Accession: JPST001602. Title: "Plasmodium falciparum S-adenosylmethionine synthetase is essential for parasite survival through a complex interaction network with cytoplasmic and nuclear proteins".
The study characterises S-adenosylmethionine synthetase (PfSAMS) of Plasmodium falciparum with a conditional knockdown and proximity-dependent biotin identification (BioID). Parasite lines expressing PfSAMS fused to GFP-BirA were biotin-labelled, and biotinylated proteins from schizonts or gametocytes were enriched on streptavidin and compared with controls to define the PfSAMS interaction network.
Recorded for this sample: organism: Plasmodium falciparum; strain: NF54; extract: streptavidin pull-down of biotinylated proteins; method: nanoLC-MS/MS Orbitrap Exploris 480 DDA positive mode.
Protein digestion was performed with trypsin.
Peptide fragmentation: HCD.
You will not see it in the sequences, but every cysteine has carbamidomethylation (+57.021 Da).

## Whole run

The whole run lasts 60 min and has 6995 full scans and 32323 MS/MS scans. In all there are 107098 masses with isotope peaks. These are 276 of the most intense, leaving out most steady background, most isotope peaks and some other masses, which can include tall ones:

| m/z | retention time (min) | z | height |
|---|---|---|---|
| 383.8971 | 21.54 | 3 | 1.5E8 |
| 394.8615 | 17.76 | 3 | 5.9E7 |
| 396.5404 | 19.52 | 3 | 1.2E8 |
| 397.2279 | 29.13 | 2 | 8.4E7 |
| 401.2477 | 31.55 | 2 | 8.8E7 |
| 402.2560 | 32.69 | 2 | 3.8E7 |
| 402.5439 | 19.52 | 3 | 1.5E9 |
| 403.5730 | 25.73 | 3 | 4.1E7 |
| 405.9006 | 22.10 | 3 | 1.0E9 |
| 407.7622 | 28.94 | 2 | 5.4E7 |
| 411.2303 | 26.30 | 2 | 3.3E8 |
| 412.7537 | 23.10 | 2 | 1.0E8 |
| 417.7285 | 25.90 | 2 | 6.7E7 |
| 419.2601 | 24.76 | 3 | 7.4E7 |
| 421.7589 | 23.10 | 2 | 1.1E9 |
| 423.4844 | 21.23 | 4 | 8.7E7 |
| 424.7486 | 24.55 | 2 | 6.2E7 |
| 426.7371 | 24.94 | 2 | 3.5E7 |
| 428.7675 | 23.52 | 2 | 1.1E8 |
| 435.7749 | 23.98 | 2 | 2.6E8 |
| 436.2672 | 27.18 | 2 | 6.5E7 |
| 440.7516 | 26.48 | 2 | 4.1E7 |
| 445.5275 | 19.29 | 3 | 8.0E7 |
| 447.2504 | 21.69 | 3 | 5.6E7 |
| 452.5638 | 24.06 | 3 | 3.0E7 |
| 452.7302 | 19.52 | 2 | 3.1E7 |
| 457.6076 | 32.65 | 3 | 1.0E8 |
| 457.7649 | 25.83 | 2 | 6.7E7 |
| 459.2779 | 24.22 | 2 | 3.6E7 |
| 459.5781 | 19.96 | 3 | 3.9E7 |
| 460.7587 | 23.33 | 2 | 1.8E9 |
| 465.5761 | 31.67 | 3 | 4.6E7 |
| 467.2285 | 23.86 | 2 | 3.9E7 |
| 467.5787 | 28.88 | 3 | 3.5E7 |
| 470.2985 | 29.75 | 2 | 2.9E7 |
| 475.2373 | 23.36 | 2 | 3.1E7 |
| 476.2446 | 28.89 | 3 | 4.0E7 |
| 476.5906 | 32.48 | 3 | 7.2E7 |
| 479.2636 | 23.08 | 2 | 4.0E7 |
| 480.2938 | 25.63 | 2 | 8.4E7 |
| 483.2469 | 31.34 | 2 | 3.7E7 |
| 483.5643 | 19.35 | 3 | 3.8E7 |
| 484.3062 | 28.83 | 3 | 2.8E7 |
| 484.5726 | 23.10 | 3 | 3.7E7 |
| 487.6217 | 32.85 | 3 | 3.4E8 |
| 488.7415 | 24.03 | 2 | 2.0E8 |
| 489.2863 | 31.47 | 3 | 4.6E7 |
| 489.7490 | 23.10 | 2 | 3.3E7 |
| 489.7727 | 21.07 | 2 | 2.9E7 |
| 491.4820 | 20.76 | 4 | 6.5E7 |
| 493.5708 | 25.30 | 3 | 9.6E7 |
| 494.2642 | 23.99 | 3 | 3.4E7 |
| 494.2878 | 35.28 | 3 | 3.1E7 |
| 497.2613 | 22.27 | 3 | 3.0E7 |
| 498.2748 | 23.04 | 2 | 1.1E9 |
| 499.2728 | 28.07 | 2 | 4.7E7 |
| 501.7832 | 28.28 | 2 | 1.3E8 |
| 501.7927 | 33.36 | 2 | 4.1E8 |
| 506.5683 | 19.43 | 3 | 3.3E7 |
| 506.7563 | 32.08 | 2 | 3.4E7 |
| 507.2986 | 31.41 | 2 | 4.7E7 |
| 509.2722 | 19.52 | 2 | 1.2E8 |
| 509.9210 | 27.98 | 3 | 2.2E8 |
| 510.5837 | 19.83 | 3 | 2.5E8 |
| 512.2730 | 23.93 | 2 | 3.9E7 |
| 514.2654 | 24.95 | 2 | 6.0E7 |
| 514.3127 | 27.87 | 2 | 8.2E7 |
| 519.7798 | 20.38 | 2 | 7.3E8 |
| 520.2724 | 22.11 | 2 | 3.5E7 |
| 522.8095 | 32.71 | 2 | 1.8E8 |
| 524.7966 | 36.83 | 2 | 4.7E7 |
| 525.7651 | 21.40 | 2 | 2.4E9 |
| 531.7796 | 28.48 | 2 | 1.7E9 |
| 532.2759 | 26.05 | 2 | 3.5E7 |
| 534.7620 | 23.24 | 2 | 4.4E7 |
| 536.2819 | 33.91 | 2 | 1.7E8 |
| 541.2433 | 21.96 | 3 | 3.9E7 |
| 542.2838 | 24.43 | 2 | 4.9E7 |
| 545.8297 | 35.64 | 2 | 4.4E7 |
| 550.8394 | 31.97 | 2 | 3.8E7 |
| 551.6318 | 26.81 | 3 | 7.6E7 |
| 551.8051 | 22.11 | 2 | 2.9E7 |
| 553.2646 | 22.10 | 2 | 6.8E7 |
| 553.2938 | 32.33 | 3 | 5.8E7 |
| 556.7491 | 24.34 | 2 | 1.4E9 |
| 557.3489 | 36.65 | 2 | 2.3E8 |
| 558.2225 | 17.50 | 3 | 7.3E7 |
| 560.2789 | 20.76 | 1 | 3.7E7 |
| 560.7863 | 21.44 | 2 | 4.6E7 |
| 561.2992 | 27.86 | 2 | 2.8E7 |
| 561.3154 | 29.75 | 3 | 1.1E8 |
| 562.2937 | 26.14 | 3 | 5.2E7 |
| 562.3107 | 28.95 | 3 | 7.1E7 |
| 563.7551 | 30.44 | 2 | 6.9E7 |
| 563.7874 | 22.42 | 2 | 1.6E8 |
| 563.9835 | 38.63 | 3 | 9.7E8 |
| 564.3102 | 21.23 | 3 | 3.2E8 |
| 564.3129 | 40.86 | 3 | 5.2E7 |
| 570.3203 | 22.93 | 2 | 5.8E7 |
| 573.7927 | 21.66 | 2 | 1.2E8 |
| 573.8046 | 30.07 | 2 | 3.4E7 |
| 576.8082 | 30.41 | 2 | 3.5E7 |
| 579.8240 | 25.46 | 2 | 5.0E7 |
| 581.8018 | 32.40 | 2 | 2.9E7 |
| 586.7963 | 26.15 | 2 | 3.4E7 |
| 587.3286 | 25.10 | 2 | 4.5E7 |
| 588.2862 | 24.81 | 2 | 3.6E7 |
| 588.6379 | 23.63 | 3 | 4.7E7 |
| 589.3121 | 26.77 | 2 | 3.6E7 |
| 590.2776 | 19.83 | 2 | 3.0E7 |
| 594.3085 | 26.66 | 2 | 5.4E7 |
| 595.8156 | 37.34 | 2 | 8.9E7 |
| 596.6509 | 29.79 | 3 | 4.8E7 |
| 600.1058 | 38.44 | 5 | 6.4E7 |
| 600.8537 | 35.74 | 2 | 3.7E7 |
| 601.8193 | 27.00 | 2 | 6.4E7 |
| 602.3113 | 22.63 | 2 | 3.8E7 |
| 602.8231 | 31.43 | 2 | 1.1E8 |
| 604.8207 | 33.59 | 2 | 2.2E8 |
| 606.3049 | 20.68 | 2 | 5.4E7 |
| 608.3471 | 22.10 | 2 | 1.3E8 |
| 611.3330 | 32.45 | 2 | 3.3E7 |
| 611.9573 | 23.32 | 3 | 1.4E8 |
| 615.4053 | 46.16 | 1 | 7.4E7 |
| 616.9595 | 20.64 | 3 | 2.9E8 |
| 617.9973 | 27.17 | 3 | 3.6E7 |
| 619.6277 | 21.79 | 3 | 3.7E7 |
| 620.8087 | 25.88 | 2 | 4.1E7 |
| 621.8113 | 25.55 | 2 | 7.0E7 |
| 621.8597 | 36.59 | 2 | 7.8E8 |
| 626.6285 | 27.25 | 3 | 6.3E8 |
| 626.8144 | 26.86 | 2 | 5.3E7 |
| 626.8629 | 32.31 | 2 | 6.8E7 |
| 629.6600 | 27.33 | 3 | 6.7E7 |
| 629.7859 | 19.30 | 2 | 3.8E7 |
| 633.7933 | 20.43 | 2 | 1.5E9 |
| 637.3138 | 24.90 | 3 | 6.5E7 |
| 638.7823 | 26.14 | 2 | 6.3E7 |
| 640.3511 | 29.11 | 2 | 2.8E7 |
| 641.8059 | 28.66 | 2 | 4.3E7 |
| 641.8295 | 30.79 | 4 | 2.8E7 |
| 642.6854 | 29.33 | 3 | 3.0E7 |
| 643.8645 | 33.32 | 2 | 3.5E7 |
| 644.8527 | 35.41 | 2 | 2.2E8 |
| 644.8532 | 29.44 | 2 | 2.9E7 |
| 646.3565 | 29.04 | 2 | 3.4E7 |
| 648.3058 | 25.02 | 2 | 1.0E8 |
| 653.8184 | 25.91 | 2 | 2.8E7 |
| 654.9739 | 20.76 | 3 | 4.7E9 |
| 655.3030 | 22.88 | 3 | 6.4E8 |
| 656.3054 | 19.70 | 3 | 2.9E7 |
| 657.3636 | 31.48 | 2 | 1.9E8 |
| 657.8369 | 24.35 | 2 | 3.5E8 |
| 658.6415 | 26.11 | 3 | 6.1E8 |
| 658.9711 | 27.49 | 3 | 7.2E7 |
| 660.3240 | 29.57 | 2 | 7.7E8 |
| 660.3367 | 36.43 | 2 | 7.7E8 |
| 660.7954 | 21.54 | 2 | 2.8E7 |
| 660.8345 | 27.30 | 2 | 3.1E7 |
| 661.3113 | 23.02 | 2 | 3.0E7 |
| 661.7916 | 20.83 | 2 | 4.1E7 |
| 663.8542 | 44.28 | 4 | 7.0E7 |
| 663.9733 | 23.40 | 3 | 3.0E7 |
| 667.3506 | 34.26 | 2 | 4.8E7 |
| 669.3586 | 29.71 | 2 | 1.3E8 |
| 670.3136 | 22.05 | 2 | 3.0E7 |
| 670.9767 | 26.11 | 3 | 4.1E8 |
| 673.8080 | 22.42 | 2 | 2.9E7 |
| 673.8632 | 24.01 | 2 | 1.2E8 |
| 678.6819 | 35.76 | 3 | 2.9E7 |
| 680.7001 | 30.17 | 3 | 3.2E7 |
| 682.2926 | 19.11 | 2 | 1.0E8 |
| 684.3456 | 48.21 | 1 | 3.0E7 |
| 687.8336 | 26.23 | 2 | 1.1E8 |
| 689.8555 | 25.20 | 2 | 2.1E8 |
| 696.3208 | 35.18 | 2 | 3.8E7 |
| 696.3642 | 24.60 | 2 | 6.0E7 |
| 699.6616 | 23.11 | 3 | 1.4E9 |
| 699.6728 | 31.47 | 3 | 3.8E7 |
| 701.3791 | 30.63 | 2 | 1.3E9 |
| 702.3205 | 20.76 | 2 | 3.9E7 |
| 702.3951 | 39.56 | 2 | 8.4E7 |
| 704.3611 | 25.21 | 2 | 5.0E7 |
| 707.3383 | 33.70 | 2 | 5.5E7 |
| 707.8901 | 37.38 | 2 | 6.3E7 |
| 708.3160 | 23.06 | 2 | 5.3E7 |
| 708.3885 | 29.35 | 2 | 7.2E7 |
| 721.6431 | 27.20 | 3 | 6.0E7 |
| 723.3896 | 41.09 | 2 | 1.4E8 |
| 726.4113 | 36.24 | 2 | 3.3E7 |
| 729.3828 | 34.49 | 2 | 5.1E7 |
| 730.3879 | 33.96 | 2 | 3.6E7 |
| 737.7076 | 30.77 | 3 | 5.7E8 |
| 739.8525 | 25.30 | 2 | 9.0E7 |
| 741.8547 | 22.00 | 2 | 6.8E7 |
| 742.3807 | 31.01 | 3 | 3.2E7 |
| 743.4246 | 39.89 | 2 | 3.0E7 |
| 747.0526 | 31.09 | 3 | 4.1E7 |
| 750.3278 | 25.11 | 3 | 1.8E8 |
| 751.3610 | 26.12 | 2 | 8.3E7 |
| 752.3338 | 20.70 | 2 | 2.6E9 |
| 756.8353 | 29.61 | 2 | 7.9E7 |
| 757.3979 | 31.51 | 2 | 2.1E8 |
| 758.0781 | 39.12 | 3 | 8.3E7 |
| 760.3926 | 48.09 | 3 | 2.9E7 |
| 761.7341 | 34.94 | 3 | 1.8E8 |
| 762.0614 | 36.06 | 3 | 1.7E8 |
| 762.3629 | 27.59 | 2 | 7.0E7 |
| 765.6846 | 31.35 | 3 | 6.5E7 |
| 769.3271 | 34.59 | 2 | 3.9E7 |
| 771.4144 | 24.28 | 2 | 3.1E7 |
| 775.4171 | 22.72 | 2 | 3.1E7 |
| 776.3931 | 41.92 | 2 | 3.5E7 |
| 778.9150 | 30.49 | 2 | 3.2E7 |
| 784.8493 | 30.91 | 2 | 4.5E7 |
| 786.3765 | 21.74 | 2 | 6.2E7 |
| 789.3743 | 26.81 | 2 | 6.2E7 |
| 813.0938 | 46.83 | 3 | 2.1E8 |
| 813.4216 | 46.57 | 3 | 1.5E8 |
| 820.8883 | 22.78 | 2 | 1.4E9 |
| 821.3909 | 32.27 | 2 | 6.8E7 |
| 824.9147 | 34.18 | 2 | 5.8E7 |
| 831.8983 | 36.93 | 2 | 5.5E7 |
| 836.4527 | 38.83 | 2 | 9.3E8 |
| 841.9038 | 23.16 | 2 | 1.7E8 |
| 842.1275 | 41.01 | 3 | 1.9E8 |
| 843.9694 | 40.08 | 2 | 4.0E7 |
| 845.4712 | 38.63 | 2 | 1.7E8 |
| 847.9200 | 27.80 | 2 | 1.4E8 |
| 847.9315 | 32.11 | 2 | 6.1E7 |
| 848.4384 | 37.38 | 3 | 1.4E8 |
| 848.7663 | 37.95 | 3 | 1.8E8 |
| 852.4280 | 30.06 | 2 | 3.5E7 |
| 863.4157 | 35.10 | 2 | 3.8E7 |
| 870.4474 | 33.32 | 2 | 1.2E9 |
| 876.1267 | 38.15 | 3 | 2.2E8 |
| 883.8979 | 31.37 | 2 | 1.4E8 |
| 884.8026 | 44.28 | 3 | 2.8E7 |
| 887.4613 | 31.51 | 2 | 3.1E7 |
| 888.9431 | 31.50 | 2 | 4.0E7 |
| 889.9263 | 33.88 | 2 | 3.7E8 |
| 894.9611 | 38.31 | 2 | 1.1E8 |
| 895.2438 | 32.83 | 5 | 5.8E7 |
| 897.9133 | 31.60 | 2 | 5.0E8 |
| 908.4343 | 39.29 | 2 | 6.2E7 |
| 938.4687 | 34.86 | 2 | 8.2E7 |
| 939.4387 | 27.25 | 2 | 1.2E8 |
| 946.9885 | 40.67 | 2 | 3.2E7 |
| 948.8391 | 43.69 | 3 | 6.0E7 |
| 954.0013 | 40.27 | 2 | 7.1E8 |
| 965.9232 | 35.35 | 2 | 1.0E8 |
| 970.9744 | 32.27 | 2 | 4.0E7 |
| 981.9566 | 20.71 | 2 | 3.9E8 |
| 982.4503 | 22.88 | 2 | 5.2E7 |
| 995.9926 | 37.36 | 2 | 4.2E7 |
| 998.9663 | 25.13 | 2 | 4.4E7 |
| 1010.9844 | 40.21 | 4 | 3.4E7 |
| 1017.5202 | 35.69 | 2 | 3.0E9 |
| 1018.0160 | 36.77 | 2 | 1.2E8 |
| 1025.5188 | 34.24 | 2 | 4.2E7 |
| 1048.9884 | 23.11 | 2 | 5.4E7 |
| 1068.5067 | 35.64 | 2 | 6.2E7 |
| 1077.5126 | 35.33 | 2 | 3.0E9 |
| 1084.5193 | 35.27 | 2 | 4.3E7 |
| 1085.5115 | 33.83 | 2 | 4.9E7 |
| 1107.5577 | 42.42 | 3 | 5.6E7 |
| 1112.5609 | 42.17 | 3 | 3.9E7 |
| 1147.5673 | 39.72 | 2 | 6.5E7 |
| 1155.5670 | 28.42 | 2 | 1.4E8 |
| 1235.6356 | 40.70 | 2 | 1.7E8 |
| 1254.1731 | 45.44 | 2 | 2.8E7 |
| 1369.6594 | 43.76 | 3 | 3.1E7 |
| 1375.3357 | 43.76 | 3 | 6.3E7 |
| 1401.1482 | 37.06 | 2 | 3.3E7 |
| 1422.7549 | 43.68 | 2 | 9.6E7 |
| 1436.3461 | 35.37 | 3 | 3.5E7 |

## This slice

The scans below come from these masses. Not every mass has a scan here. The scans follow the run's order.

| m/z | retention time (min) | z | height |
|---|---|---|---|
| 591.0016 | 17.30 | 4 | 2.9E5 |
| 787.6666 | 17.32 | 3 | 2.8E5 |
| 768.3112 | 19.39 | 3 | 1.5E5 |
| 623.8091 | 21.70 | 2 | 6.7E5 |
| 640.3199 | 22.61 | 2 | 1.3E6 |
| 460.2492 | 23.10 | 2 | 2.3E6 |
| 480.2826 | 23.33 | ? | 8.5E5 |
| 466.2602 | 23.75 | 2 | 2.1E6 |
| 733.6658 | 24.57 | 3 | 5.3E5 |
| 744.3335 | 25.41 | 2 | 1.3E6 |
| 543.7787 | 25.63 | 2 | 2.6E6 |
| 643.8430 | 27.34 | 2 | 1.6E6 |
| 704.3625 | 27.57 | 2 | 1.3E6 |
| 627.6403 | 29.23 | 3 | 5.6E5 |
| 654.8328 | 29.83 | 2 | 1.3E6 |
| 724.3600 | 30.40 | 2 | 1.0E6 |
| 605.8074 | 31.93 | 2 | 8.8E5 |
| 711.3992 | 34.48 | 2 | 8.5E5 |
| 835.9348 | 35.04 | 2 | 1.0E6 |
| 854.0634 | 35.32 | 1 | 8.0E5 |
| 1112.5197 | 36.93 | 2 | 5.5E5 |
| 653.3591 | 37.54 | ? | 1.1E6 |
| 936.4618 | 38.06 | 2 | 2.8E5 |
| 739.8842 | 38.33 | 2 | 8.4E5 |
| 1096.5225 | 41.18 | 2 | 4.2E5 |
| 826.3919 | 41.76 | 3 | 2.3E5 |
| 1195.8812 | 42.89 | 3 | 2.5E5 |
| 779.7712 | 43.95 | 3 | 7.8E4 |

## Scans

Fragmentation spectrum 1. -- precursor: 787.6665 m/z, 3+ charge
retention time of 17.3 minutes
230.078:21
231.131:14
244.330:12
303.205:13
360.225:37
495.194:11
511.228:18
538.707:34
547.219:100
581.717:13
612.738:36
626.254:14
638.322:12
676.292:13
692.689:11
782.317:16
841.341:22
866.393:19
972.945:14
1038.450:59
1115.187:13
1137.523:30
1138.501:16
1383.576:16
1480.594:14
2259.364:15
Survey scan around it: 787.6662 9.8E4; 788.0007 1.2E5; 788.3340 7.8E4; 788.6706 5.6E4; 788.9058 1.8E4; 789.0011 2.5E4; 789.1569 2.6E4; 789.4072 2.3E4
Fragment ions: 303.205 [y3+ +GVK] | 360.225 [y4+ +G] | 638.322 [y6+ +YD] | 866.393 [y8+ +NN] | 1038.450 [y10+ +GD] | 1137.523 [y11+ +V] | 1383.576 [y13+ +DM] | 230.078 [b2+ +ND] | 626.254 [b6+] | 841.341 [b8+ +NT] | 547.219 [b10++ +HD] | 612.738 [b11++ +M] | 538.707 [b10-NH3++]
Candidate: NDSTHANTHDMVGDNNYDGGVK
Posterior probability: 99%

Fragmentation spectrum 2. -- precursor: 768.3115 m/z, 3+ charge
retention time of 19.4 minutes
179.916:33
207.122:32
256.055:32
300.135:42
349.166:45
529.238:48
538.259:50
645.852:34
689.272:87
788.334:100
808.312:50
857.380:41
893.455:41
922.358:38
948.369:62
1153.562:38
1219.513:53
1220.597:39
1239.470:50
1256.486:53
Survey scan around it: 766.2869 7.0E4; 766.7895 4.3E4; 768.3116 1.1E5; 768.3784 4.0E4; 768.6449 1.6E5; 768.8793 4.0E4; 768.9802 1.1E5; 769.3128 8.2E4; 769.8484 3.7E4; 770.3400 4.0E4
Fragment ions: 808.312 [y7+] | 922.358 [y8+ +N] | 1256.486 [y11+ +GNY] | 529.238 [b4+] | 689.272 [b5+ +C] | 788.334 [b6+ +V] | 948.369 [b7+ +C] | 1239.470 [y11-NH3+]
Candidate: REDQCVCVGNYNDDNMGEK
Posterior probability: 90%

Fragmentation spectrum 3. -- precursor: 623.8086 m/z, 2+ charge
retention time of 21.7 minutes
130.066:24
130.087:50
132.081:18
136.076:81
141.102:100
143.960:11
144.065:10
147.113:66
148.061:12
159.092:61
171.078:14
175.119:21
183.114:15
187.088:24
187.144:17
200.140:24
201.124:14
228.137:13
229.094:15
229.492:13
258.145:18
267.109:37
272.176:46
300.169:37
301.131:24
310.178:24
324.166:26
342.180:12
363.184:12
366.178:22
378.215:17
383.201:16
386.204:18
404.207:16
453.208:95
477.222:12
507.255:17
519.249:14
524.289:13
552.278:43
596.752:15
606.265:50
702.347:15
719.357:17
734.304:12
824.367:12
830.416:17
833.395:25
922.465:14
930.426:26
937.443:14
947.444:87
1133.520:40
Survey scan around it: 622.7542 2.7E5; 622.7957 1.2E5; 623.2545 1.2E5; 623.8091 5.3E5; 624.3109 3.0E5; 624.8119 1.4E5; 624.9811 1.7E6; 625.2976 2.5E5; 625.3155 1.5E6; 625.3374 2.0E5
Fragment ions: 147.113 [y1+ +K] | 404.207 [y3+ +EQ] | 519.249 [y4+ +D] | 606.265 [y5+ +S] | 719.357 [y6+ +L] | 833.395 [y7+ +N] | 947.444 [y8+ +N] | 1133.520 [y9+ +W] | 300.169 [b2+ +IW] | 130.087 [y1-NH3+] | 258.145 [y2-NH3+] | 386.204 [y3-H2O+] | 930.426 [y8-NH3+] | 272.176 [a2+] | 159.092 [immonium W]
Candidate: IWNNLSDEQK
Posterior probability: 99%

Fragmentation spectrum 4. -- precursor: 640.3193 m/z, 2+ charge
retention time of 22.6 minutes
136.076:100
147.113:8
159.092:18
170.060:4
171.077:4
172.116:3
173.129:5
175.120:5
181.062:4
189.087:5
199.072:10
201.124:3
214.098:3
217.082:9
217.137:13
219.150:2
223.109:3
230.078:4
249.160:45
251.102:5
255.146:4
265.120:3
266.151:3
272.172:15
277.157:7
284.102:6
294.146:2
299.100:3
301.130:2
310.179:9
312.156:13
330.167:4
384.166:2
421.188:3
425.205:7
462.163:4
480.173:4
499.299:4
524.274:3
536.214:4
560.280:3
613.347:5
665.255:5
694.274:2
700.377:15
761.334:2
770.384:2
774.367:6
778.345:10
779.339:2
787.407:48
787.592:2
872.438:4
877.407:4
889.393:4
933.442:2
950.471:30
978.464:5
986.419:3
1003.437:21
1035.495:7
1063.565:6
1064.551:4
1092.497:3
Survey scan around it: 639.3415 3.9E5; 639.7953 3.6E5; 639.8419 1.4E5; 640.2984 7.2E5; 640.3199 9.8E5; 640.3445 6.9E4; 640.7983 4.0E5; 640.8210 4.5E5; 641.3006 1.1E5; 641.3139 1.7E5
Fragment ions: 175.120 [y1+ +R] | 272.172 [y2+ +P] | 499.299 [y4+ +NL] | 613.347 [y5+ +N] | 700.377 [y6+ +S] | 787.407 [y7+ +S] | 950.471 [y8+ +Y] | 1063.565 [y9+ +L] | 217.082 [b2+ +ES] | 330.167 [b3+ +L] | 255.146 [y2-NH3+] | 770.384 [y7-NH3+] | 933.442 [y8-NH3+] | 199.072 [b2-H2O+] | 312.156 [b3-H2O+] | 189.087 [a2+] | 173.129 [internal-SL-CO] | 201.124 [internal-SL] | 223.109 [internal-YS-CO] | 249.160 [internal-LY-CO] | 251.102 [internal-YS] | 277.157 [internal-LY] | 136.076 [immonium Y]
Candidate: ESLYSSNNLPR
Posterior probability: 99%
Looks chimeric with: WNTVIEDCNK/2 at m/z 639.80, with 147.113 [y1+] | 301.130 [b2+] | 421.188 [y3+] | 536.214 [y4+] | 665.255 [y5+] | 778.345 [y6+] | 877.407 [y7+] | 978.464 [y8+] | 1092.497 [y9+]

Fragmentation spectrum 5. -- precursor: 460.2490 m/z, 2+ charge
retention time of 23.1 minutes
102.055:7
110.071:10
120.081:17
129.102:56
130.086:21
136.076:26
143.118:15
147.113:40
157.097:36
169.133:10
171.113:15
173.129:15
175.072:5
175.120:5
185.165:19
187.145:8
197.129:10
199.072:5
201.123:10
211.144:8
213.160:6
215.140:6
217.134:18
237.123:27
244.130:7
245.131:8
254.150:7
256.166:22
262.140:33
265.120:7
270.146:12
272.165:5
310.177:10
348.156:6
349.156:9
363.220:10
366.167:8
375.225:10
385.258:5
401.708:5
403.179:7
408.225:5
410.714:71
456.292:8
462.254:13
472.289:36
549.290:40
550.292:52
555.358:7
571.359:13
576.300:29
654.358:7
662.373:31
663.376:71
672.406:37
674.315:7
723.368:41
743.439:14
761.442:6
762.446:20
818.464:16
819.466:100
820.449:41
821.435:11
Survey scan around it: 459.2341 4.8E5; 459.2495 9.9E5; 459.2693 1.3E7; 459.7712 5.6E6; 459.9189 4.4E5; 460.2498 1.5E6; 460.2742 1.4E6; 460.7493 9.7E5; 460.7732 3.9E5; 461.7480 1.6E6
Fragment ions: 147.113 [y1+ +K] | 262.140 [y2+ +D] | 375.225 [y3+ +L] | 576.300 [y5+ +SN] | 723.368 [y6+ +F] | 410.714 [y7++ +P] | 197.129 [b2+ +VP] | 129.102 [y1-H2O+] | 130.086 [y1-NH3+] | 244.130 [y2-H2O+] | 401.708 [y7-H2O++] | 169.133 [a2+] | 674.315 [internal-PFSNLD] | 120.081 [immonium F]
Candidate: VPFSNLDK
Posterior probability: 99%

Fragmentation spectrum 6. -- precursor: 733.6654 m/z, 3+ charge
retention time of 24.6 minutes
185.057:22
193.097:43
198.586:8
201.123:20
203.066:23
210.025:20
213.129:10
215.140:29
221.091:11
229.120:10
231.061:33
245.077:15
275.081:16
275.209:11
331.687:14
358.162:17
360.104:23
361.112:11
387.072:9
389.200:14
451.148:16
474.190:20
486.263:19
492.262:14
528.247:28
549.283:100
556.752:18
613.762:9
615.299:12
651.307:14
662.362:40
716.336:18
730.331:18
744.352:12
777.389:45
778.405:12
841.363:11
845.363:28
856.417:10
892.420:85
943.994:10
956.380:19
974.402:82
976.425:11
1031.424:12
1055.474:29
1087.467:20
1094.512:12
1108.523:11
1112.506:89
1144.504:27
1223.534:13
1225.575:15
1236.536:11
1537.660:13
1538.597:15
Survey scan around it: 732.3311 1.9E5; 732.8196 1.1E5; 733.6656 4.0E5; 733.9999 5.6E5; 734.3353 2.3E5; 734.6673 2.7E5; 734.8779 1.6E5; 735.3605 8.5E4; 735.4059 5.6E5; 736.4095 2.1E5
Fragment ions: 275.209 [y2+ +KK] | 492.262 [y4+ +GC] | 549.283 [y5+ +G] | 662.362 [y6+ +I] | 331.687 [y6++] | 777.389 [y7+ +D] | 389.200 [y7++] | 892.420 [y8+ +D] | 1055.474 [y9+ +Y] | 528.247 [y9++] | 1112.506 [y10+ +G] | 556.752 [y10++] | 1225.575 [y11+ +I] | 231.061 [b2+ +DD] | 360.104 [b3+ +E] | 730.331 [b6+ +EKL] | 845.363 [b7+ +D] | 974.402 [b8+ +E] | 1087.467 [b9+ +I] | 1144.504 [b10+ +G] | 1094.512 [y10-H2O+] | 956.380 [b8-H2O+] | 203.066 [a2+] | 193.097 [internal-GY-CO] | 201.123 [internal-LD-CO] | 221.091 [internal-GY] | 229.120 [internal-LD] | 245.077 [internal-DE] | 275.081 [internal-GGC] | 358.162 [internal-LDE] | 451.148 [internal-GYDD]
Candidate: DDEEKLDEIGYDDIGGCKK
Posterior probability: 99%

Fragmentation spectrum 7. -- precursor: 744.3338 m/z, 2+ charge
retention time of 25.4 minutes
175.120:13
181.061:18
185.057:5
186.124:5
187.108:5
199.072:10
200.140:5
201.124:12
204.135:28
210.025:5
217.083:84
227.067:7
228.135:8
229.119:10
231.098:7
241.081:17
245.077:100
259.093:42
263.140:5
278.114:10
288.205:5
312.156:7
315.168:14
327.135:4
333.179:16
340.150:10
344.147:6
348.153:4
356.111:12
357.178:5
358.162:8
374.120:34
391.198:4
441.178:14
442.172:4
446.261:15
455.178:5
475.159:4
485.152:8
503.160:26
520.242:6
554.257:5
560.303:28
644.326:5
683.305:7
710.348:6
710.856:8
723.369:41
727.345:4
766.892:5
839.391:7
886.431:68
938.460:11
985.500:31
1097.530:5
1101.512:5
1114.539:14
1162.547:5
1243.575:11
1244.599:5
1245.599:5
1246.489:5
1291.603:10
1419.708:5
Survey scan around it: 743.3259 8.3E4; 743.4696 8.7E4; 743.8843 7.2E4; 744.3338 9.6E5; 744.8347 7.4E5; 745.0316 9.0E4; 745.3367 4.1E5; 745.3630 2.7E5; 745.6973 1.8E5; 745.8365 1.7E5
Fragment ions: 204.135 [y2+ +GK] | 333.179 [y3+ +E] | 446.261 [y4+ +L] | 560.303 [y5+ +N] | 723.369 [y6+ +Y] | 886.431 [y7+ +Y] | 985.500 [y8+ +V] | 1114.539 [y9+ +E] | 1243.575 [y10+ +E] | 245.077 [b2+ +DE] | 374.120 [b3+ +E] | 503.160 [b4+ +E] | 186.124 [y2-H2O+] | 187.108 [y2-NH3+] | 315.168 [y3-H2O+] | 227.067 [b2-H2O+] | 356.111 [b3-H2O+] | 485.152 [b4-H2O+] | 217.083 [a2+] | 200.140 [internal-NL-CO] | 201.124 [internal-EV-CO] | 228.135 [internal-NL] | 229.119 [internal-EV] | 231.098 [internal-EE-CO] | 241.081 [internal-EE-H2O] | 259.093 [internal-EE] | 263.140 [internal-VY] | 278.114 [internal-YN] | 327.135 [internal-YY] | 340.150 [internal-EEV-H2O] | 357.178 [internal-NLE] | 358.162 [internal-EEV] | 391.198 [internal-YNL] | 441.178 [internal-YYN] | 520.242 [internal-YNLE]
Candidate: DEEEVYYNLEGK
Posterior probability: 99%

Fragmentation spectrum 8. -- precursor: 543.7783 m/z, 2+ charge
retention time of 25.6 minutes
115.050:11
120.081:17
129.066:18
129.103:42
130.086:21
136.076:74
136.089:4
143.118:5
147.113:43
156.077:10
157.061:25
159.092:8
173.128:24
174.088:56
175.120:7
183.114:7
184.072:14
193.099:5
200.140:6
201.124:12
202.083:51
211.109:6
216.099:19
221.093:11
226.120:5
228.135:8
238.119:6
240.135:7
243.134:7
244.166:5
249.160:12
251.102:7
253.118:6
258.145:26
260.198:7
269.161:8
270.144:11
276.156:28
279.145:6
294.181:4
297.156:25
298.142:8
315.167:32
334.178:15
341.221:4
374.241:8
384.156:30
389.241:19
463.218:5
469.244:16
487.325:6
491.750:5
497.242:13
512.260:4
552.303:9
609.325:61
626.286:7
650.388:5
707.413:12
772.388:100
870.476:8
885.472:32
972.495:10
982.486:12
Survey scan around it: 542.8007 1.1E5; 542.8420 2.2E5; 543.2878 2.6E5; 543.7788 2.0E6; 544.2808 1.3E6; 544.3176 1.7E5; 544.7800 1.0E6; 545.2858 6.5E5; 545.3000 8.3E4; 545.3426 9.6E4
Fragment ions: 147.113 [y1+ +K] | 276.156 [y2+ +E] | 389.241 [y3+ +I] | 552.303 [y4+ +Y] | 609.325 [y5+ +G] | 772.388 [y6+ +Y] | 885.472 [y7+ +L] | 202.083 [b2+ +NS] | 315.167 [b3+ +L] | 129.103 [y1-H2O+] | 130.086 [y1-NH3+] | 258.145 [y2-H2O+] | 184.072 [b2-H2O+] | 297.156 [b3-H2O+] | 298.142 [b3-NH3+] | 174.088 [a2+] | 173.128 [internal-SL-CO] | 183.114 [internal-SL-H2O] | 193.099 [internal-YG-CO] | 201.124 [internal-SL] | 221.093 [internal-YG] | 243.134 [internal-IE] | 334.178 [internal-LYG] | 384.156 [internal-YGY] | 463.218 [internal-GYIE] | 497.242 [internal-LYGY] | 136.076 [immonium Y]
Candidate: NSLYGYIEK
Posterior probability: 99%

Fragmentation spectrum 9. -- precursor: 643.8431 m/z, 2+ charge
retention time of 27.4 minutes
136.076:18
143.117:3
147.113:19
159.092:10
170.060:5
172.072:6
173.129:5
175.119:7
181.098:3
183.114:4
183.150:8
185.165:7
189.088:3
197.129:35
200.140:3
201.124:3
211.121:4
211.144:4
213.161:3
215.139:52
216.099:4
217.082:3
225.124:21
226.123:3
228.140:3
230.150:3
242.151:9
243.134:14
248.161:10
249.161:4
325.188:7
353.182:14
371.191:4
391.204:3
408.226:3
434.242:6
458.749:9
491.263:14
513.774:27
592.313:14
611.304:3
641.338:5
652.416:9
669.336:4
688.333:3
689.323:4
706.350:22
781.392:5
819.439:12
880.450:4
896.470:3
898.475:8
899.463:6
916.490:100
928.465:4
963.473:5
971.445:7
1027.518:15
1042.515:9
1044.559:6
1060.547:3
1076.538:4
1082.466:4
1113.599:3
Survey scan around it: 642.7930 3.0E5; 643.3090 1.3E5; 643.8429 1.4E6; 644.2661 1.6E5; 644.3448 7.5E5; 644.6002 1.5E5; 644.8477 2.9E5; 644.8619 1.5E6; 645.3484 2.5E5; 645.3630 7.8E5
Fragment ions: 147.113 [y1+ +K] | 248.161 [y2+ +T] | 434.242 [y3+ +W] | 491.263 [y4+ +G] | 592.313 [y5+ +T] | 706.350 [y6+ +N] | 819.439 [y7+ +L] | 916.490 [y8+ +P] | 458.749 [y8++] | 1044.559 [y9+ +Q] | 243.134 [b2+ +EI] | 371.191 [b3+ +Q] | 230.150 [y2-H2O+] | 689.323 [y6-NH3+] | 898.475 [y8-H2O+] | 899.463 [y8-NH3+] | 1027.518 [y9-NH3+] | 513.774 [y9-H2O++] | 225.124 [b2-H2O+] | 353.182 [b3-H2O+] | 215.139 [a2+] | 183.150 [internal-PL-CO] | 211.144 [internal-PL] | 216.099 [internal-NT] | 242.151 [internal-IQ] | 325.188 [internal-PLN] | 669.336 [internal-PLNTGW] | 159.092 [immonium W]
Candidate: EIQPLNTGWTK
Posterior probability: 99%

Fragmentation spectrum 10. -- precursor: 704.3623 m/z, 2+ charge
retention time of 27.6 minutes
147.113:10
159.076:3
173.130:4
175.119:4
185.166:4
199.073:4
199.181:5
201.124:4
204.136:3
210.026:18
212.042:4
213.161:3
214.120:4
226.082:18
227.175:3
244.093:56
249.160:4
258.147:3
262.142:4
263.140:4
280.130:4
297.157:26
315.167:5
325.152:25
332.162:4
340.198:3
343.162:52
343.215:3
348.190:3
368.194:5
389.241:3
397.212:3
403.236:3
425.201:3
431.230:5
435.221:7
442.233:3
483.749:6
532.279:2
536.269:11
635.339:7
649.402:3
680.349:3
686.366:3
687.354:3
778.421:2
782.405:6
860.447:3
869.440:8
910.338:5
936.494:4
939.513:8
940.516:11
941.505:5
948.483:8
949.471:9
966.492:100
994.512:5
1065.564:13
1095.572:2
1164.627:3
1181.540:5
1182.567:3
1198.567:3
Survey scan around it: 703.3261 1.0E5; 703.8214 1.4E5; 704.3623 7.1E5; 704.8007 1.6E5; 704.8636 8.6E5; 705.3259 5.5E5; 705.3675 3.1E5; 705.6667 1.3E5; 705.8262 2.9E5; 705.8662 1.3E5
Fragment ions: 147.113 [y1+ +K] | 348.190 [y3+ +NS] | 435.221 [y4+ +S] | 536.269 [y5+ +T] | 635.339 [y6+ +V] | 782.405 [y7+ +F] | 869.440 [y8+ +S] | 966.492 [y9+ +P] | 483.749 [y9++] | 1065.564 [y10+ +V] | 1164.627 [y11+ +V] | 244.093 [b2+ +EN] | 343.162 [b3+ +V] | 442.233 [b4+ +V] | 948.483 [y9-H2O+] | 949.471 [y9-NH3+] | 226.082 [b2-H2O+] | 325.152 [b3-H2O+] | 425.201 [b4-NH3+] | 315.167 [a3+] | 173.130 [internal-VT-CO] | 201.124 [internal-VT] | 214.120 [internal-NV] | 332.162 [internal-PSF] | 431.230 [internal-VPSF] | 532.279 [internal-PSFVT]
Candidate: ENVVPSFVTSNSK
Posterior probability: 99%

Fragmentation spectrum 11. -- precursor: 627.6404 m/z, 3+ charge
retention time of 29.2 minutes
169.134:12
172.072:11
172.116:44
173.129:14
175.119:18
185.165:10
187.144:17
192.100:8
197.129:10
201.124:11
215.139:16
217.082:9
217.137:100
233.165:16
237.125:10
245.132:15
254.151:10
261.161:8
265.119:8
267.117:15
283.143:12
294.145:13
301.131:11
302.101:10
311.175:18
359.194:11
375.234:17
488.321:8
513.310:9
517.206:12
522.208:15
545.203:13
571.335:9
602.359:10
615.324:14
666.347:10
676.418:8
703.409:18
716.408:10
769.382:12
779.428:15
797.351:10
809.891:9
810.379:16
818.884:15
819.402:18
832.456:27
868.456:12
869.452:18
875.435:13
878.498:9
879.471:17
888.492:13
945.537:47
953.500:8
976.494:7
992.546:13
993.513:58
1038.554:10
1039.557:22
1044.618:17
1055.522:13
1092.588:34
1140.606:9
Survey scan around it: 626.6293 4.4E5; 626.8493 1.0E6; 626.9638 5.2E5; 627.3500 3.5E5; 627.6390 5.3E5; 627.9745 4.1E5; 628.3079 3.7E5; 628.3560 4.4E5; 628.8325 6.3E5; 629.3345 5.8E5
Fragment ions: 175.119 [y1+ +R] | 375.234 [y3+ +LS] | 488.321 [y4+ +I] | 602.359 [y5+ +N] | 716.408 [y6+ +N] | 879.471 [y7+ +Y] | 993.513 [y8+ +N] | 1092.588 [y9+ +V] | 615.324 [y10++ +H] | 818.884 [y13++ +EDY] | 875.435 [y14++ +I] | 245.132 [b2+ +MI] | 810.379 [b13++] | 976.494 [y8-NH3+] | 809.891 [y13-H2O++] | 217.137 [a2+] | 545.203 [internal-EDYH]
Candidate: MIEDYHVNYNNILSR
Posterior probability: 99%

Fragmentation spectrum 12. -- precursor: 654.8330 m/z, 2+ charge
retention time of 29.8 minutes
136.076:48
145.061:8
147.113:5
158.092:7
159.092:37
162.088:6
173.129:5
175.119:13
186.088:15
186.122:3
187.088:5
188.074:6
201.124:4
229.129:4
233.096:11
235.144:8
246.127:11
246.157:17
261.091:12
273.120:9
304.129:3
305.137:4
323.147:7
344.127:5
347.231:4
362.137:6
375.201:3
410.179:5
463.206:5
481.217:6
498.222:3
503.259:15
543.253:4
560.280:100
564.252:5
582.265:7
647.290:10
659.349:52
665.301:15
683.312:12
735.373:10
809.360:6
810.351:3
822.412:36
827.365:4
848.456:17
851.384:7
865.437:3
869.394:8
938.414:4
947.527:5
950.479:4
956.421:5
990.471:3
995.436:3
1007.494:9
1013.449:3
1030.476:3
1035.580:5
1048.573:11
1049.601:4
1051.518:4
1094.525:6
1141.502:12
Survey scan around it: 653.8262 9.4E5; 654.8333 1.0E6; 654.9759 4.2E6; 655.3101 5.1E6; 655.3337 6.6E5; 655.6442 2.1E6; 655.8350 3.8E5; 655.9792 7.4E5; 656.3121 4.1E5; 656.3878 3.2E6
Fragment ions: 147.113 [y1+ +K] | 347.231 [y3+ +SI] | 735.373 [y6+ +CVE] | 848.456 [y7+ +I] | 947.527 [y8+ +V] | 1048.573 [y9+ +T] | 261.091 [b2+ +ME] | 362.137 [b3+ +T] | 344.127 [b3-H2O+] | 233.096 [a2+]
Candidate: METVICVESIK
Posterior probability: 90%
Looks chimeric with: NAHSATTWSGQYVGGAEAR/3 at m/z 654.98, with 175.119 [y1+] | 186.088 [b2+] | 246.157 [y2+] | 323.147 [b3+] | 375.201 [y3+] | 410.179 [b4+] | 481.217 [b5+] | 503.259 [y5+] | 560.280 [y6+] | 582.265 [b6+] | 659.349 [y7+] | 683.312 [b7+] | 822.412 [y8+] | 869.394 [b8+] | 950.479 [y9+] | 956.421 [b9+] | 1007.494 [y10+] | 1013.449 [b10+] | 1094.525 [y11+] | 1141.502 [b11+]

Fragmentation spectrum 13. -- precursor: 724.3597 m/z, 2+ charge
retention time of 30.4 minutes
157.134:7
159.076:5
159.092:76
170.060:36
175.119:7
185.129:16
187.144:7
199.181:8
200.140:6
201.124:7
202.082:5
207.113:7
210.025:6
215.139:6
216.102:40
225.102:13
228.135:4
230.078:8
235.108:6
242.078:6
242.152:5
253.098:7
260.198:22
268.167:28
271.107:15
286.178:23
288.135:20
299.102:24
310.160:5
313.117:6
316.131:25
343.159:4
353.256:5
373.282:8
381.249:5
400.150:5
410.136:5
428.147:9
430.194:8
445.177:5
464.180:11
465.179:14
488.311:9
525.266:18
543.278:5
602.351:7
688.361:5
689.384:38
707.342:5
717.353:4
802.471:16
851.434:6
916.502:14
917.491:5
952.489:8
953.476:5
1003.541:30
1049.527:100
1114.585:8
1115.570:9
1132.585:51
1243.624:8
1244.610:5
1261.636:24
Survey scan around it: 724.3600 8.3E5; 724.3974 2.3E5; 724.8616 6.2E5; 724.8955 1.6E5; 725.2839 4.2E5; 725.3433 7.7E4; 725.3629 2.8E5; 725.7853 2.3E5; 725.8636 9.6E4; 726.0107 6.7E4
Fragment ions: 260.198 [y2+ +LK] | 373.282 [y3+ +L] | 488.311 [y4+ +D] | 602.351 [y5+ +N] | 689.384 [y6+ +S] | 802.471 [y7+ +L] | 916.502 [y8+ +N] | 1003.541 [y9+ +S] | 1132.585 [y10+ +E] | 1261.636 [y11+ +E] | 316.131 [b2+ +WE] | 445.177 [b3+ +E] | 1114.585 [y10-H2O+] | 1115.570 [y10-NH3+] | 1243.624 [y11-H2O+] | 1244.610 [y11-NH3+] | 288.135 [a2+] | 200.140 [internal-NL-CO] | 201.124 [internal-LS] | 202.082 [internal-SN] | 228.135 [internal-NL] | 230.078 [internal-ND] | 343.159 [internal-NDL] | 430.194 [internal-LSND] | 159.092 [immonium W]
Candidate: WEESNLSNDLLK
Posterior probability: 99%

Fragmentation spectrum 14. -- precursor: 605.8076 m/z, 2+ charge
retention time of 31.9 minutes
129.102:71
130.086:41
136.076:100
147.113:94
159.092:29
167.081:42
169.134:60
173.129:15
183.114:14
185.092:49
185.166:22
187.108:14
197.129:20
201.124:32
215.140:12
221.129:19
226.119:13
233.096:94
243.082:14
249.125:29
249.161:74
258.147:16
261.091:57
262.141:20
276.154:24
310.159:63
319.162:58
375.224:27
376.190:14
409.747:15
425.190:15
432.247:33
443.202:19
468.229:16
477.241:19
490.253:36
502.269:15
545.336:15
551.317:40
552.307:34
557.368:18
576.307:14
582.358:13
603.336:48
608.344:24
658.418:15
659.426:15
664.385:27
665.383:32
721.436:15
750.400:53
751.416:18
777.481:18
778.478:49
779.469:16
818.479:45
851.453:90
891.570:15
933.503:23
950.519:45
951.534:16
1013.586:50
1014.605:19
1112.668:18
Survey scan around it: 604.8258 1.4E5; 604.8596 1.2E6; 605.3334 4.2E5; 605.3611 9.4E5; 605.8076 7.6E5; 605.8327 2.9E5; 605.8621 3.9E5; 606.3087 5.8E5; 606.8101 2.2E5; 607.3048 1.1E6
Fragment ions: 147.113 [y1+ +K] | 276.154 [y2+ +E] | 375.224 [y3+ +V] | 490.253 [y4+ +D] | 603.336 [y5+ +I] | 750.400 [y6+ +F] | 851.453 [y7+ +T] | 950.519 [y8+ +V] | 261.091 [b2+ +EM] | 129.102 [y1-H2O+] | 130.086 [y1-NH3+] | 258.147 [y2-H2O+] | 933.503 [y8-NH3+] | 243.082 [b2-H2O+] | 233.096 [a2+] | 376.190 [internal-FID]
Candidate: EMVTFIDVEK
Posterior probability: 99%

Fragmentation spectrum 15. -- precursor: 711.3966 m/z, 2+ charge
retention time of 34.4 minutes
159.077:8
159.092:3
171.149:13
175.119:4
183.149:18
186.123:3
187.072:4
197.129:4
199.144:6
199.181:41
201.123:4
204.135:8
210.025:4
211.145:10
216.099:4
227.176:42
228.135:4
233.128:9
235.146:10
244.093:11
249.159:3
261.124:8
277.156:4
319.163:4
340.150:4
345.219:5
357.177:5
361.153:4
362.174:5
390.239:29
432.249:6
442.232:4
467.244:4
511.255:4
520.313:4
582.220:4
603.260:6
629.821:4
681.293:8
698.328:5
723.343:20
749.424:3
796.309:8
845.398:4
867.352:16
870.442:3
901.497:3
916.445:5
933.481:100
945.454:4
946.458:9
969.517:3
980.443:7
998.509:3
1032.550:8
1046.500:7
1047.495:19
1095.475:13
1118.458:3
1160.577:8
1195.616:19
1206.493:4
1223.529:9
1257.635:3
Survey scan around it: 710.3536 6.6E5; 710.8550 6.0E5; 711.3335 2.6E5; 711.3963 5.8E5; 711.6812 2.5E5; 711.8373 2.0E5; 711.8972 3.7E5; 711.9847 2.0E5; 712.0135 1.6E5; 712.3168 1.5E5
Fragment ions: 175.119 [y1+ +R] | 723.343 [y6+] | 362.174 [y6++] | 933.481 [y8+ +PL] | 467.244 [y8++] | 1032.550 [y9+ +V] | 1195.616 [y10+ +Y] | 227.176 [b2+ +II] | 390.239 [b3+ +Y] | 916.445 [y8-NH3+] | 199.181 [a2+] | 183.149 [internal-PL-CO] | 197.129 [internal-VP] | 211.145 [internal-PL] | 249.159 [internal-IY-CO] | 277.156 [internal-IY]
Candidate: IIYVPLPNYSSR
Posterior probability: 90%

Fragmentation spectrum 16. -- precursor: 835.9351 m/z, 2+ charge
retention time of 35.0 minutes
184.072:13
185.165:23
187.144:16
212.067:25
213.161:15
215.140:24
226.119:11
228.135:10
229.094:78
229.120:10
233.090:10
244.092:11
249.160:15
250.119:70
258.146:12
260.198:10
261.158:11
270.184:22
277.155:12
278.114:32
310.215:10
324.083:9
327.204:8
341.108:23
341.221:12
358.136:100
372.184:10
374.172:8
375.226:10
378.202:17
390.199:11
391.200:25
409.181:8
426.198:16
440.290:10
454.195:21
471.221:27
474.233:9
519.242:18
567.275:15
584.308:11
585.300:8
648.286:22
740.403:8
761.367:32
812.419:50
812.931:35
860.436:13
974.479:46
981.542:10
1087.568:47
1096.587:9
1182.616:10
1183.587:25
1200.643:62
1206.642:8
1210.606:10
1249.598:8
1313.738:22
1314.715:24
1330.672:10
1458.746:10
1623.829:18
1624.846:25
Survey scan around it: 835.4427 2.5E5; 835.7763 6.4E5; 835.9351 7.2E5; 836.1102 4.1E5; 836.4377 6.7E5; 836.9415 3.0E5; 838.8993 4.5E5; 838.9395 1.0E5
Fragment ions: 261.158 [y2+ +NK] | 390.199 [y3+ +E] | 519.242 [y4+ +E] | 648.286 [y5+ +E] | 761.367 [y6+ +L] | 860.436 [y7+ +V] | 974.479 [y8+ +N] | 1087.568 [y9+ +I] | 1200.643 [y10+ +L] | 1313.738 [y11+ +I] | 229.094 [b2+ +NN] | 358.136 [b3+ +E] | 471.221 [b4+ +I] | 584.308 [b5+ +L] | 372.184 [y3-H2O+] | 212.067 [b2-NH3+] | 341.108 [b3-NH3+] | 454.195 [b4-NH3+] | 567.275 [b5-NH3+] | 185.165 [internal-VL-CO] | 213.161 [internal-VL] | 228.135 [internal-IN] | 244.092 [internal-NE] | 327.204 [internal-INV] | 341.221 [internal-LIN] | 440.290 [internal-LINV]
Candidate: NNEILINVLEEENK
Posterior probability: 99%

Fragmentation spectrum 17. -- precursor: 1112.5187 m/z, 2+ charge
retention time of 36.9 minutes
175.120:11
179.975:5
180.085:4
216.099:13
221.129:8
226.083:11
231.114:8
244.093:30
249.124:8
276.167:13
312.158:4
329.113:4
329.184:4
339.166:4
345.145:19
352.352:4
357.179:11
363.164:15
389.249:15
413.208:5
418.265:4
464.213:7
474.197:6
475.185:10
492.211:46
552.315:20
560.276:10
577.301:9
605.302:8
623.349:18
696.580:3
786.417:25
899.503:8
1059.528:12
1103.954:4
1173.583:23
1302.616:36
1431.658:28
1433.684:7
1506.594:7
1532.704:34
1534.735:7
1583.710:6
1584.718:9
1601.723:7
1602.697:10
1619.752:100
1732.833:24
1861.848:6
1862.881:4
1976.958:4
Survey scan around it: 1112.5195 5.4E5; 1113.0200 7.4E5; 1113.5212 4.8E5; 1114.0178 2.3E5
Fragment ions: 175.120 [y1+ +R] | 276.167 [y2+ +T] | 389.249 [y3+ +I] | 552.315 [y4+ +Y] | 623.349 [y5+ +A] | 786.417 [y6+ +Y] | 899.503 [y7+ +I] | 1059.528 [y8+ +C] | 1173.583 [y9+ +N] | 1302.616 [y10+ +E] | 1431.658 [y11+ +E] | 1532.704 [y12+ +T] | 1619.752 [y13+ +S] | 1732.833 [y14+ +I] | 1861.848 [y15+ +E] | 249.124 [b2+ +FT] | 363.164 [b3+ +N] | 492.211 [b4+ +E] | 605.302 [b5+ +I] | 1601.723 [y13-H2O+] | 1602.697 [y13-NH3+] | 231.114 [b2-H2O+] | 474.197 [b4-H2O+] | 475.185 [b4-NH3+] | 221.129 [a2+] | 464.213 [a4+] | 577.301 [a5+] | 216.099 [internal-TN] | 226.083 [internal-NE-H2O] | 244.093 [internal-NE] | 339.166 [internal-NEI-H2O] | 357.179 [internal-NEI]
Candidate: FTNEISTEENCIYAYITR
Posterior probability: 99%

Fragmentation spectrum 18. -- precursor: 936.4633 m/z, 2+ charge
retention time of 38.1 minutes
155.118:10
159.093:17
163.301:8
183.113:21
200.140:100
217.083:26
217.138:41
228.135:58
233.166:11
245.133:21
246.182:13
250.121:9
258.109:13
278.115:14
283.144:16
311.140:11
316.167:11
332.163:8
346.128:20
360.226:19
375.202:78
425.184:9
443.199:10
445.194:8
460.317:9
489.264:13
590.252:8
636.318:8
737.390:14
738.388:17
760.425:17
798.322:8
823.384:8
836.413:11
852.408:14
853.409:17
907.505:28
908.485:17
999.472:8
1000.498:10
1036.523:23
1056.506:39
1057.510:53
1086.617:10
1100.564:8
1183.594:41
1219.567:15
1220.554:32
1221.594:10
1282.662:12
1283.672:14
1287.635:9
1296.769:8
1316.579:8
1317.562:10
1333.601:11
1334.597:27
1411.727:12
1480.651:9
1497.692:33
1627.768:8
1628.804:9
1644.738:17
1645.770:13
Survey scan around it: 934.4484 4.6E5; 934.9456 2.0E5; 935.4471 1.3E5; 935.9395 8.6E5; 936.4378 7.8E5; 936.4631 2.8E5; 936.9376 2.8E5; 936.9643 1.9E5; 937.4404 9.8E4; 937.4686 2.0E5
Fragment ions: 246.182 [y2+ +VK] | 460.317 [y4+ +TL] | 760.425 [y7+ +GNE] | 907.505 [y8+ +F] | 1036.523 [y9+ +E] | 1183.594 [y10+ +F] | 1282.662 [y11+ +V] | 1411.727 [y12+ +E] | 1627.768 [y14+ +SE] | 245.133 [b2+ +ML] | 332.163 [b3+ +S] | 590.252 [b5+ +EE] | 443.199 [b4-H2O+] | 217.138 [a2+] | 346.128 [internal-SEE] | 445.194 [internal-SEEV] | 1283.672 [y11+ isotope]
Candidate: MLSEEVFEFGNETLVK
Posterior probability: 99%

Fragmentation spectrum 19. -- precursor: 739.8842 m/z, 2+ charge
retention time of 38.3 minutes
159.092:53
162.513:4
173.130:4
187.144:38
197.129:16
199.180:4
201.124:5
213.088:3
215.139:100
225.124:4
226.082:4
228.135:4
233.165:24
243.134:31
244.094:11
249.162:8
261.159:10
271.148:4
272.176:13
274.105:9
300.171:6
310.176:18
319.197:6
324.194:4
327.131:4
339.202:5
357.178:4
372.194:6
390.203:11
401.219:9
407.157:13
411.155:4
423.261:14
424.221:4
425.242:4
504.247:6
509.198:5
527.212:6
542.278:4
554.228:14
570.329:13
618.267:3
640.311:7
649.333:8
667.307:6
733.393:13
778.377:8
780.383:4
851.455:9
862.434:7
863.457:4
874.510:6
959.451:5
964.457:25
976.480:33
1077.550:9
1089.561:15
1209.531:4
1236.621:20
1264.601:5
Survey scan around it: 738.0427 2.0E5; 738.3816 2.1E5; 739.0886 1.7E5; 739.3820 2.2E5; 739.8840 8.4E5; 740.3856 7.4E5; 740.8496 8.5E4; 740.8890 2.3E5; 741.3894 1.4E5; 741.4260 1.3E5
Fragment ions: 310.176 [y2+ +YK] | 423.261 [y3+ +I] | 570.329 [y4+ +F] | 733.393 [y5+ +Y] | 862.434 [y6+ +E] | 976.480 [y7+ +N] | 1089.561 [y8+ +I] | 1236.621 [y9+ +F] | 243.134 [b2+ +EI] | 390.203 [b3+ +F] | 959.451 [y7-NH3+] | 225.124 [b2-H2O+] | 372.194 [b3-H2O+] | 215.139 [a2+] | 226.082 [internal-NE-H2O] | 228.135 [internal-IN] | 233.165 [internal-IF-CO] | 244.094 [internal-NE] | 261.159 [internal-IF] | 357.178 [internal-INE] | 407.157 [internal-NEY] | 424.221 [internal-YFI] | 504.247 [internal-FINE] | 554.228 [internal-NEYF]
Candidate: EIFINEYFIYK
Posterior probability: 99%

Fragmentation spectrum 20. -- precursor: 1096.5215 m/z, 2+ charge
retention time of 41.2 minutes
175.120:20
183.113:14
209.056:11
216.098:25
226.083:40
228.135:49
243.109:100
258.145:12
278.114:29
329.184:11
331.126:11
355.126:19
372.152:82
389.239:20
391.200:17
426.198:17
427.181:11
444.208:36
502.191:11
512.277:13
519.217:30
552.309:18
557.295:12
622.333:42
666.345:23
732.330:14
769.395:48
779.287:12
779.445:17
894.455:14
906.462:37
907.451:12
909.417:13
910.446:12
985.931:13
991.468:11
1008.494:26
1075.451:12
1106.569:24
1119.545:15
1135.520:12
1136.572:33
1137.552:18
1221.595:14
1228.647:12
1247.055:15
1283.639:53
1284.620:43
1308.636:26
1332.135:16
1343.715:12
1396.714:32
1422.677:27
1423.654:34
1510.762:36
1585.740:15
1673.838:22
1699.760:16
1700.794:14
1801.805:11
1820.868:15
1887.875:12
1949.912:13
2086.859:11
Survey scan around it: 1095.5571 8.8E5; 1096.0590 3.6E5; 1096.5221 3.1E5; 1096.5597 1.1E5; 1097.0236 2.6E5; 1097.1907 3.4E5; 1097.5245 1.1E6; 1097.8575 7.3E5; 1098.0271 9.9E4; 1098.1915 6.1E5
Fragment ions: 389.239 [y3+ +LEK] | 552.309 [y4+ +Y] | 666.345 [y5+ +N] | 779.445 [y6+ +L] | 894.455 [y7+ +D] | 1008.494 [y8+ +N] | 1136.572 [y9+ +Q] | 1283.639 [y10+ +F] | 1396.714 [y11+ +L] | 1510.762 [y12+ +N] | 1673.838 [y13+ +Y] | 1820.868 [y14+ +F] | 1949.912 [y15+ +E] | 243.109 [b2+ +NQ] | 372.152 [b3+ +E] | 519.217 [b4+ +F] | 909.417 [b7+ +YNL] | 258.145 [y2-H2O+] | 991.468 [y8-NH3+] | 1119.545 [y9-NH3+] | 226.083 [b2-NH3+] | 355.126 [b3-NH3+] | 502.191 [b4-NH3+] | 779.287 [b6-NH3+] | 278.114 [internal-YN] | 391.200 [internal-YNL]
Candidate: NQEFYNLFQNDLNYLEK
Posterior probability: 99%
Looks chimeric with: LNTDIAGLASAIDM(ox)STNYNSDSLHFSNVFR/3 at m/z 1097.19, with 175.120 [y1+] | 228.135 [b2+] | 329.184 [b3+] | 444.208 [b4+] | 557.295 [b5+] | 622.333 [y5+] | 769.395 [y6+] | 906.462 [y7+] | 1106.569 [y9+] | 1221.595 [y10+] | 1308.636 [y11+] | 1422.677 [y12+] | 1585.740 [y13+] | 1887.875 [y16+]

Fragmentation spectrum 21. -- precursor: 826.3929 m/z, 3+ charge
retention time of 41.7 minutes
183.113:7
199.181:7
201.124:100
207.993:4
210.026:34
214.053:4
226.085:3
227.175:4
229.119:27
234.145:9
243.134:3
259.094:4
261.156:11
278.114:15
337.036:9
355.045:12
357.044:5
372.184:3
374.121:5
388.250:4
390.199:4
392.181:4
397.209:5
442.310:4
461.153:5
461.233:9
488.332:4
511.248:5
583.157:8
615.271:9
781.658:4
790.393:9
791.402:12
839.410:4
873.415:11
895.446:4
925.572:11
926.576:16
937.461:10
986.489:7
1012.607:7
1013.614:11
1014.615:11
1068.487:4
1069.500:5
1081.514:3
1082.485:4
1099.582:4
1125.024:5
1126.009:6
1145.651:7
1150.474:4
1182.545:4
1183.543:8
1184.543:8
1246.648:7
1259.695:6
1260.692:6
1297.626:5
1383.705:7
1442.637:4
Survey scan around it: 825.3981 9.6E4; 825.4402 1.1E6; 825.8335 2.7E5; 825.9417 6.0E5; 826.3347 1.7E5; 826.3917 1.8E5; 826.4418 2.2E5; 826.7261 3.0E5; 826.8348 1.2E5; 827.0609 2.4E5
Fragment ions: 234.145 [y2+ +SK] | 397.209 [y3+ +Y] | 511.248 [y4+ +N] | 873.415 [y7+ +NTF] | 986.489 [y8+ +I] | 1099.582 [y9+ +I] | 1246.648 [y10+ +F] | 1383.705 [y11+ +H] | 1081.514 [y17++] | 1125.024 [y18++ +S] | 229.119 [b2+ +DL] | 201.124 [a2+] | 374.121 [internal-DEE] | 461.153 [internal-SDEE]
Candidate: DLSDEELYEHFIINTFNYSK
Posterior probability: 99%

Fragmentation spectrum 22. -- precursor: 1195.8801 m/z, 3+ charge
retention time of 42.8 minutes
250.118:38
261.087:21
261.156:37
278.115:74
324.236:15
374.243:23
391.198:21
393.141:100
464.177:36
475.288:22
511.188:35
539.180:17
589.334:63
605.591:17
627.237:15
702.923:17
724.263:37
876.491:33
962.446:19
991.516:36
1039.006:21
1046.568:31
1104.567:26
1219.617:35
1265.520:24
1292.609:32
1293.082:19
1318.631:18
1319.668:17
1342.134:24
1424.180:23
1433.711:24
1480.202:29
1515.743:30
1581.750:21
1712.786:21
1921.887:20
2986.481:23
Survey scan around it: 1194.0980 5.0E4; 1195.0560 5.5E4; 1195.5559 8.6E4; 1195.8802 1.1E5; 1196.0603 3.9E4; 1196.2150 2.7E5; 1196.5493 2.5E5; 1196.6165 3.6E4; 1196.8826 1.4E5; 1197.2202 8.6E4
Fragment ions: 261.156 [y2+ +NK] | 374.243 [y3+ +L] | 475.288 [y4+ +T] | 589.334 [y5+ +N] | 876.491 [y8+ +TSV] | 991.516 [y9+ +D] | 1219.617 [y11+ +DL] | 1433.711 [y13+ +DV] | 1039.006 [y18++] | 1480.202 [y25++] | 1515.743 [y26++ +A] | 278.115 [b2+ +YN] | 393.141 [b3+ +D] | 627.237 [b5+ +YA] | 1921.887 [y17-H2O+] | 261.087 [b2-NH3+] | 539.180 [b4-NH3+] | 724.263 [b6-NH3+] | 250.118 [a2+] | 464.177 [internal-NDYA]
Candidate: YNDYANYVYETLHNNMFDVDLDTSVNTLNK
Posterior probability: 90%

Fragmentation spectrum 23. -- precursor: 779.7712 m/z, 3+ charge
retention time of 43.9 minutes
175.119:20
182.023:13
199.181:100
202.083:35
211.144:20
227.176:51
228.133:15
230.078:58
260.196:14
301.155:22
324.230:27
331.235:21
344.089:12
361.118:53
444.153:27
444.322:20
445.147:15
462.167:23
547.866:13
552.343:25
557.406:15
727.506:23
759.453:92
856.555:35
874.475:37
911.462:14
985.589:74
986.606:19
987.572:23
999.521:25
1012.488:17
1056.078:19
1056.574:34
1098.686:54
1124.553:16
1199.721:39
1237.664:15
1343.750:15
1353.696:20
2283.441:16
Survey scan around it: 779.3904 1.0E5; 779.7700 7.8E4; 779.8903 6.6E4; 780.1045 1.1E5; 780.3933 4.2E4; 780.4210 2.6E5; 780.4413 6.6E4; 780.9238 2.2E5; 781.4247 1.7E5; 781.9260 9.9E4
Fragment ions: 175.119 [y1+ +R] | 759.453 [y6+] | 874.475 [y7+ +D] | 987.572 [y8+ +I] | 999.521 [y18++] | 1056.078 [y19++ +I] | 227.176 [b2+ +LI] | 1237.664 [b12+] | 199.181 [a2+] | 1056.574 [y19++ isotope]
Candidate: LIISSGSSHINQIIDPLNFLR
Posterior probability: 90%
Looks chimeric with: NDMTLEEGLLLALK/2 at m/z 780.42, with 230.078 [b2+] | 260.196 [y2+] | 331.235 [y3+] | 361.118 [b3+] | 444.322 [y4+] | 462.167 [b4+] | 557.406 [y5+] | 727.506 [y7+] | 856.555 [y8+] | 985.589 [y9+] | 1098.686 [y10+] | 1199.721 [y11+]

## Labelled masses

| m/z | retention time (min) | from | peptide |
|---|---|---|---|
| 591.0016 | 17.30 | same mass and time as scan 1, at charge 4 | NDSTHANTHDMVGDNNYDGGVK |
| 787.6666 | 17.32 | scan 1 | NDSTHANTHDMVGDNNYDGGVK |
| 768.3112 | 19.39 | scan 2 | REDQCVCVGNYNDDNMGEK |
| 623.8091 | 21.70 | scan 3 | IWNNLSDEQK |
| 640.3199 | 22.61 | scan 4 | ESLYSSNNLPR |
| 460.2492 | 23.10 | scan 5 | VPFSNLDK |
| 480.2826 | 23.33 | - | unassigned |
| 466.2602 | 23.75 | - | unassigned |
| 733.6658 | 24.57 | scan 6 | DDEEKLDEIGYDDIGGCKK |
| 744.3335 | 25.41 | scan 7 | DEEEVYYNLEGK |
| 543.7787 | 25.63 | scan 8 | NSLYGYIEK |
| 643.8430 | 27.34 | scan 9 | EIQPLNTGWTK |
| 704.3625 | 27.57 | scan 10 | ENVVPSFVTSNSK |
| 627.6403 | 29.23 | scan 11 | MIEDYHVNYNNILSR |
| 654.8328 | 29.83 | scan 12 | METVICVESIK |
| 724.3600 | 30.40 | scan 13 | WEESNLSNDLLK |
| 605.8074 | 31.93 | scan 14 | EMVTFIDVEK |
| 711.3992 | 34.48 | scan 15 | IIYVPLPNYSSR |
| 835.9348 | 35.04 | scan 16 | NNEILINVLEEENK |
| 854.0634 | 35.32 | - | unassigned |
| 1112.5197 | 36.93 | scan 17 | FTNEISTEENCIYAYITR |
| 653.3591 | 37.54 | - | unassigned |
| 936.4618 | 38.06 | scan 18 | MLSEEVFEFGNETLVK |
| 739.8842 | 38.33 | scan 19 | EIFINEYFIYK |
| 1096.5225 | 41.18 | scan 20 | NQEFYNLFQNDLNYLEK |
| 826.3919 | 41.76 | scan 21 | DLSDEELYEHFIINTFNYSK |
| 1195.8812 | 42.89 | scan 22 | YNDYANYVYETLHNNMFDVDLDTSVNTLNK |
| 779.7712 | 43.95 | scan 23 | LIISSGSSHINQIIDPLNFLR |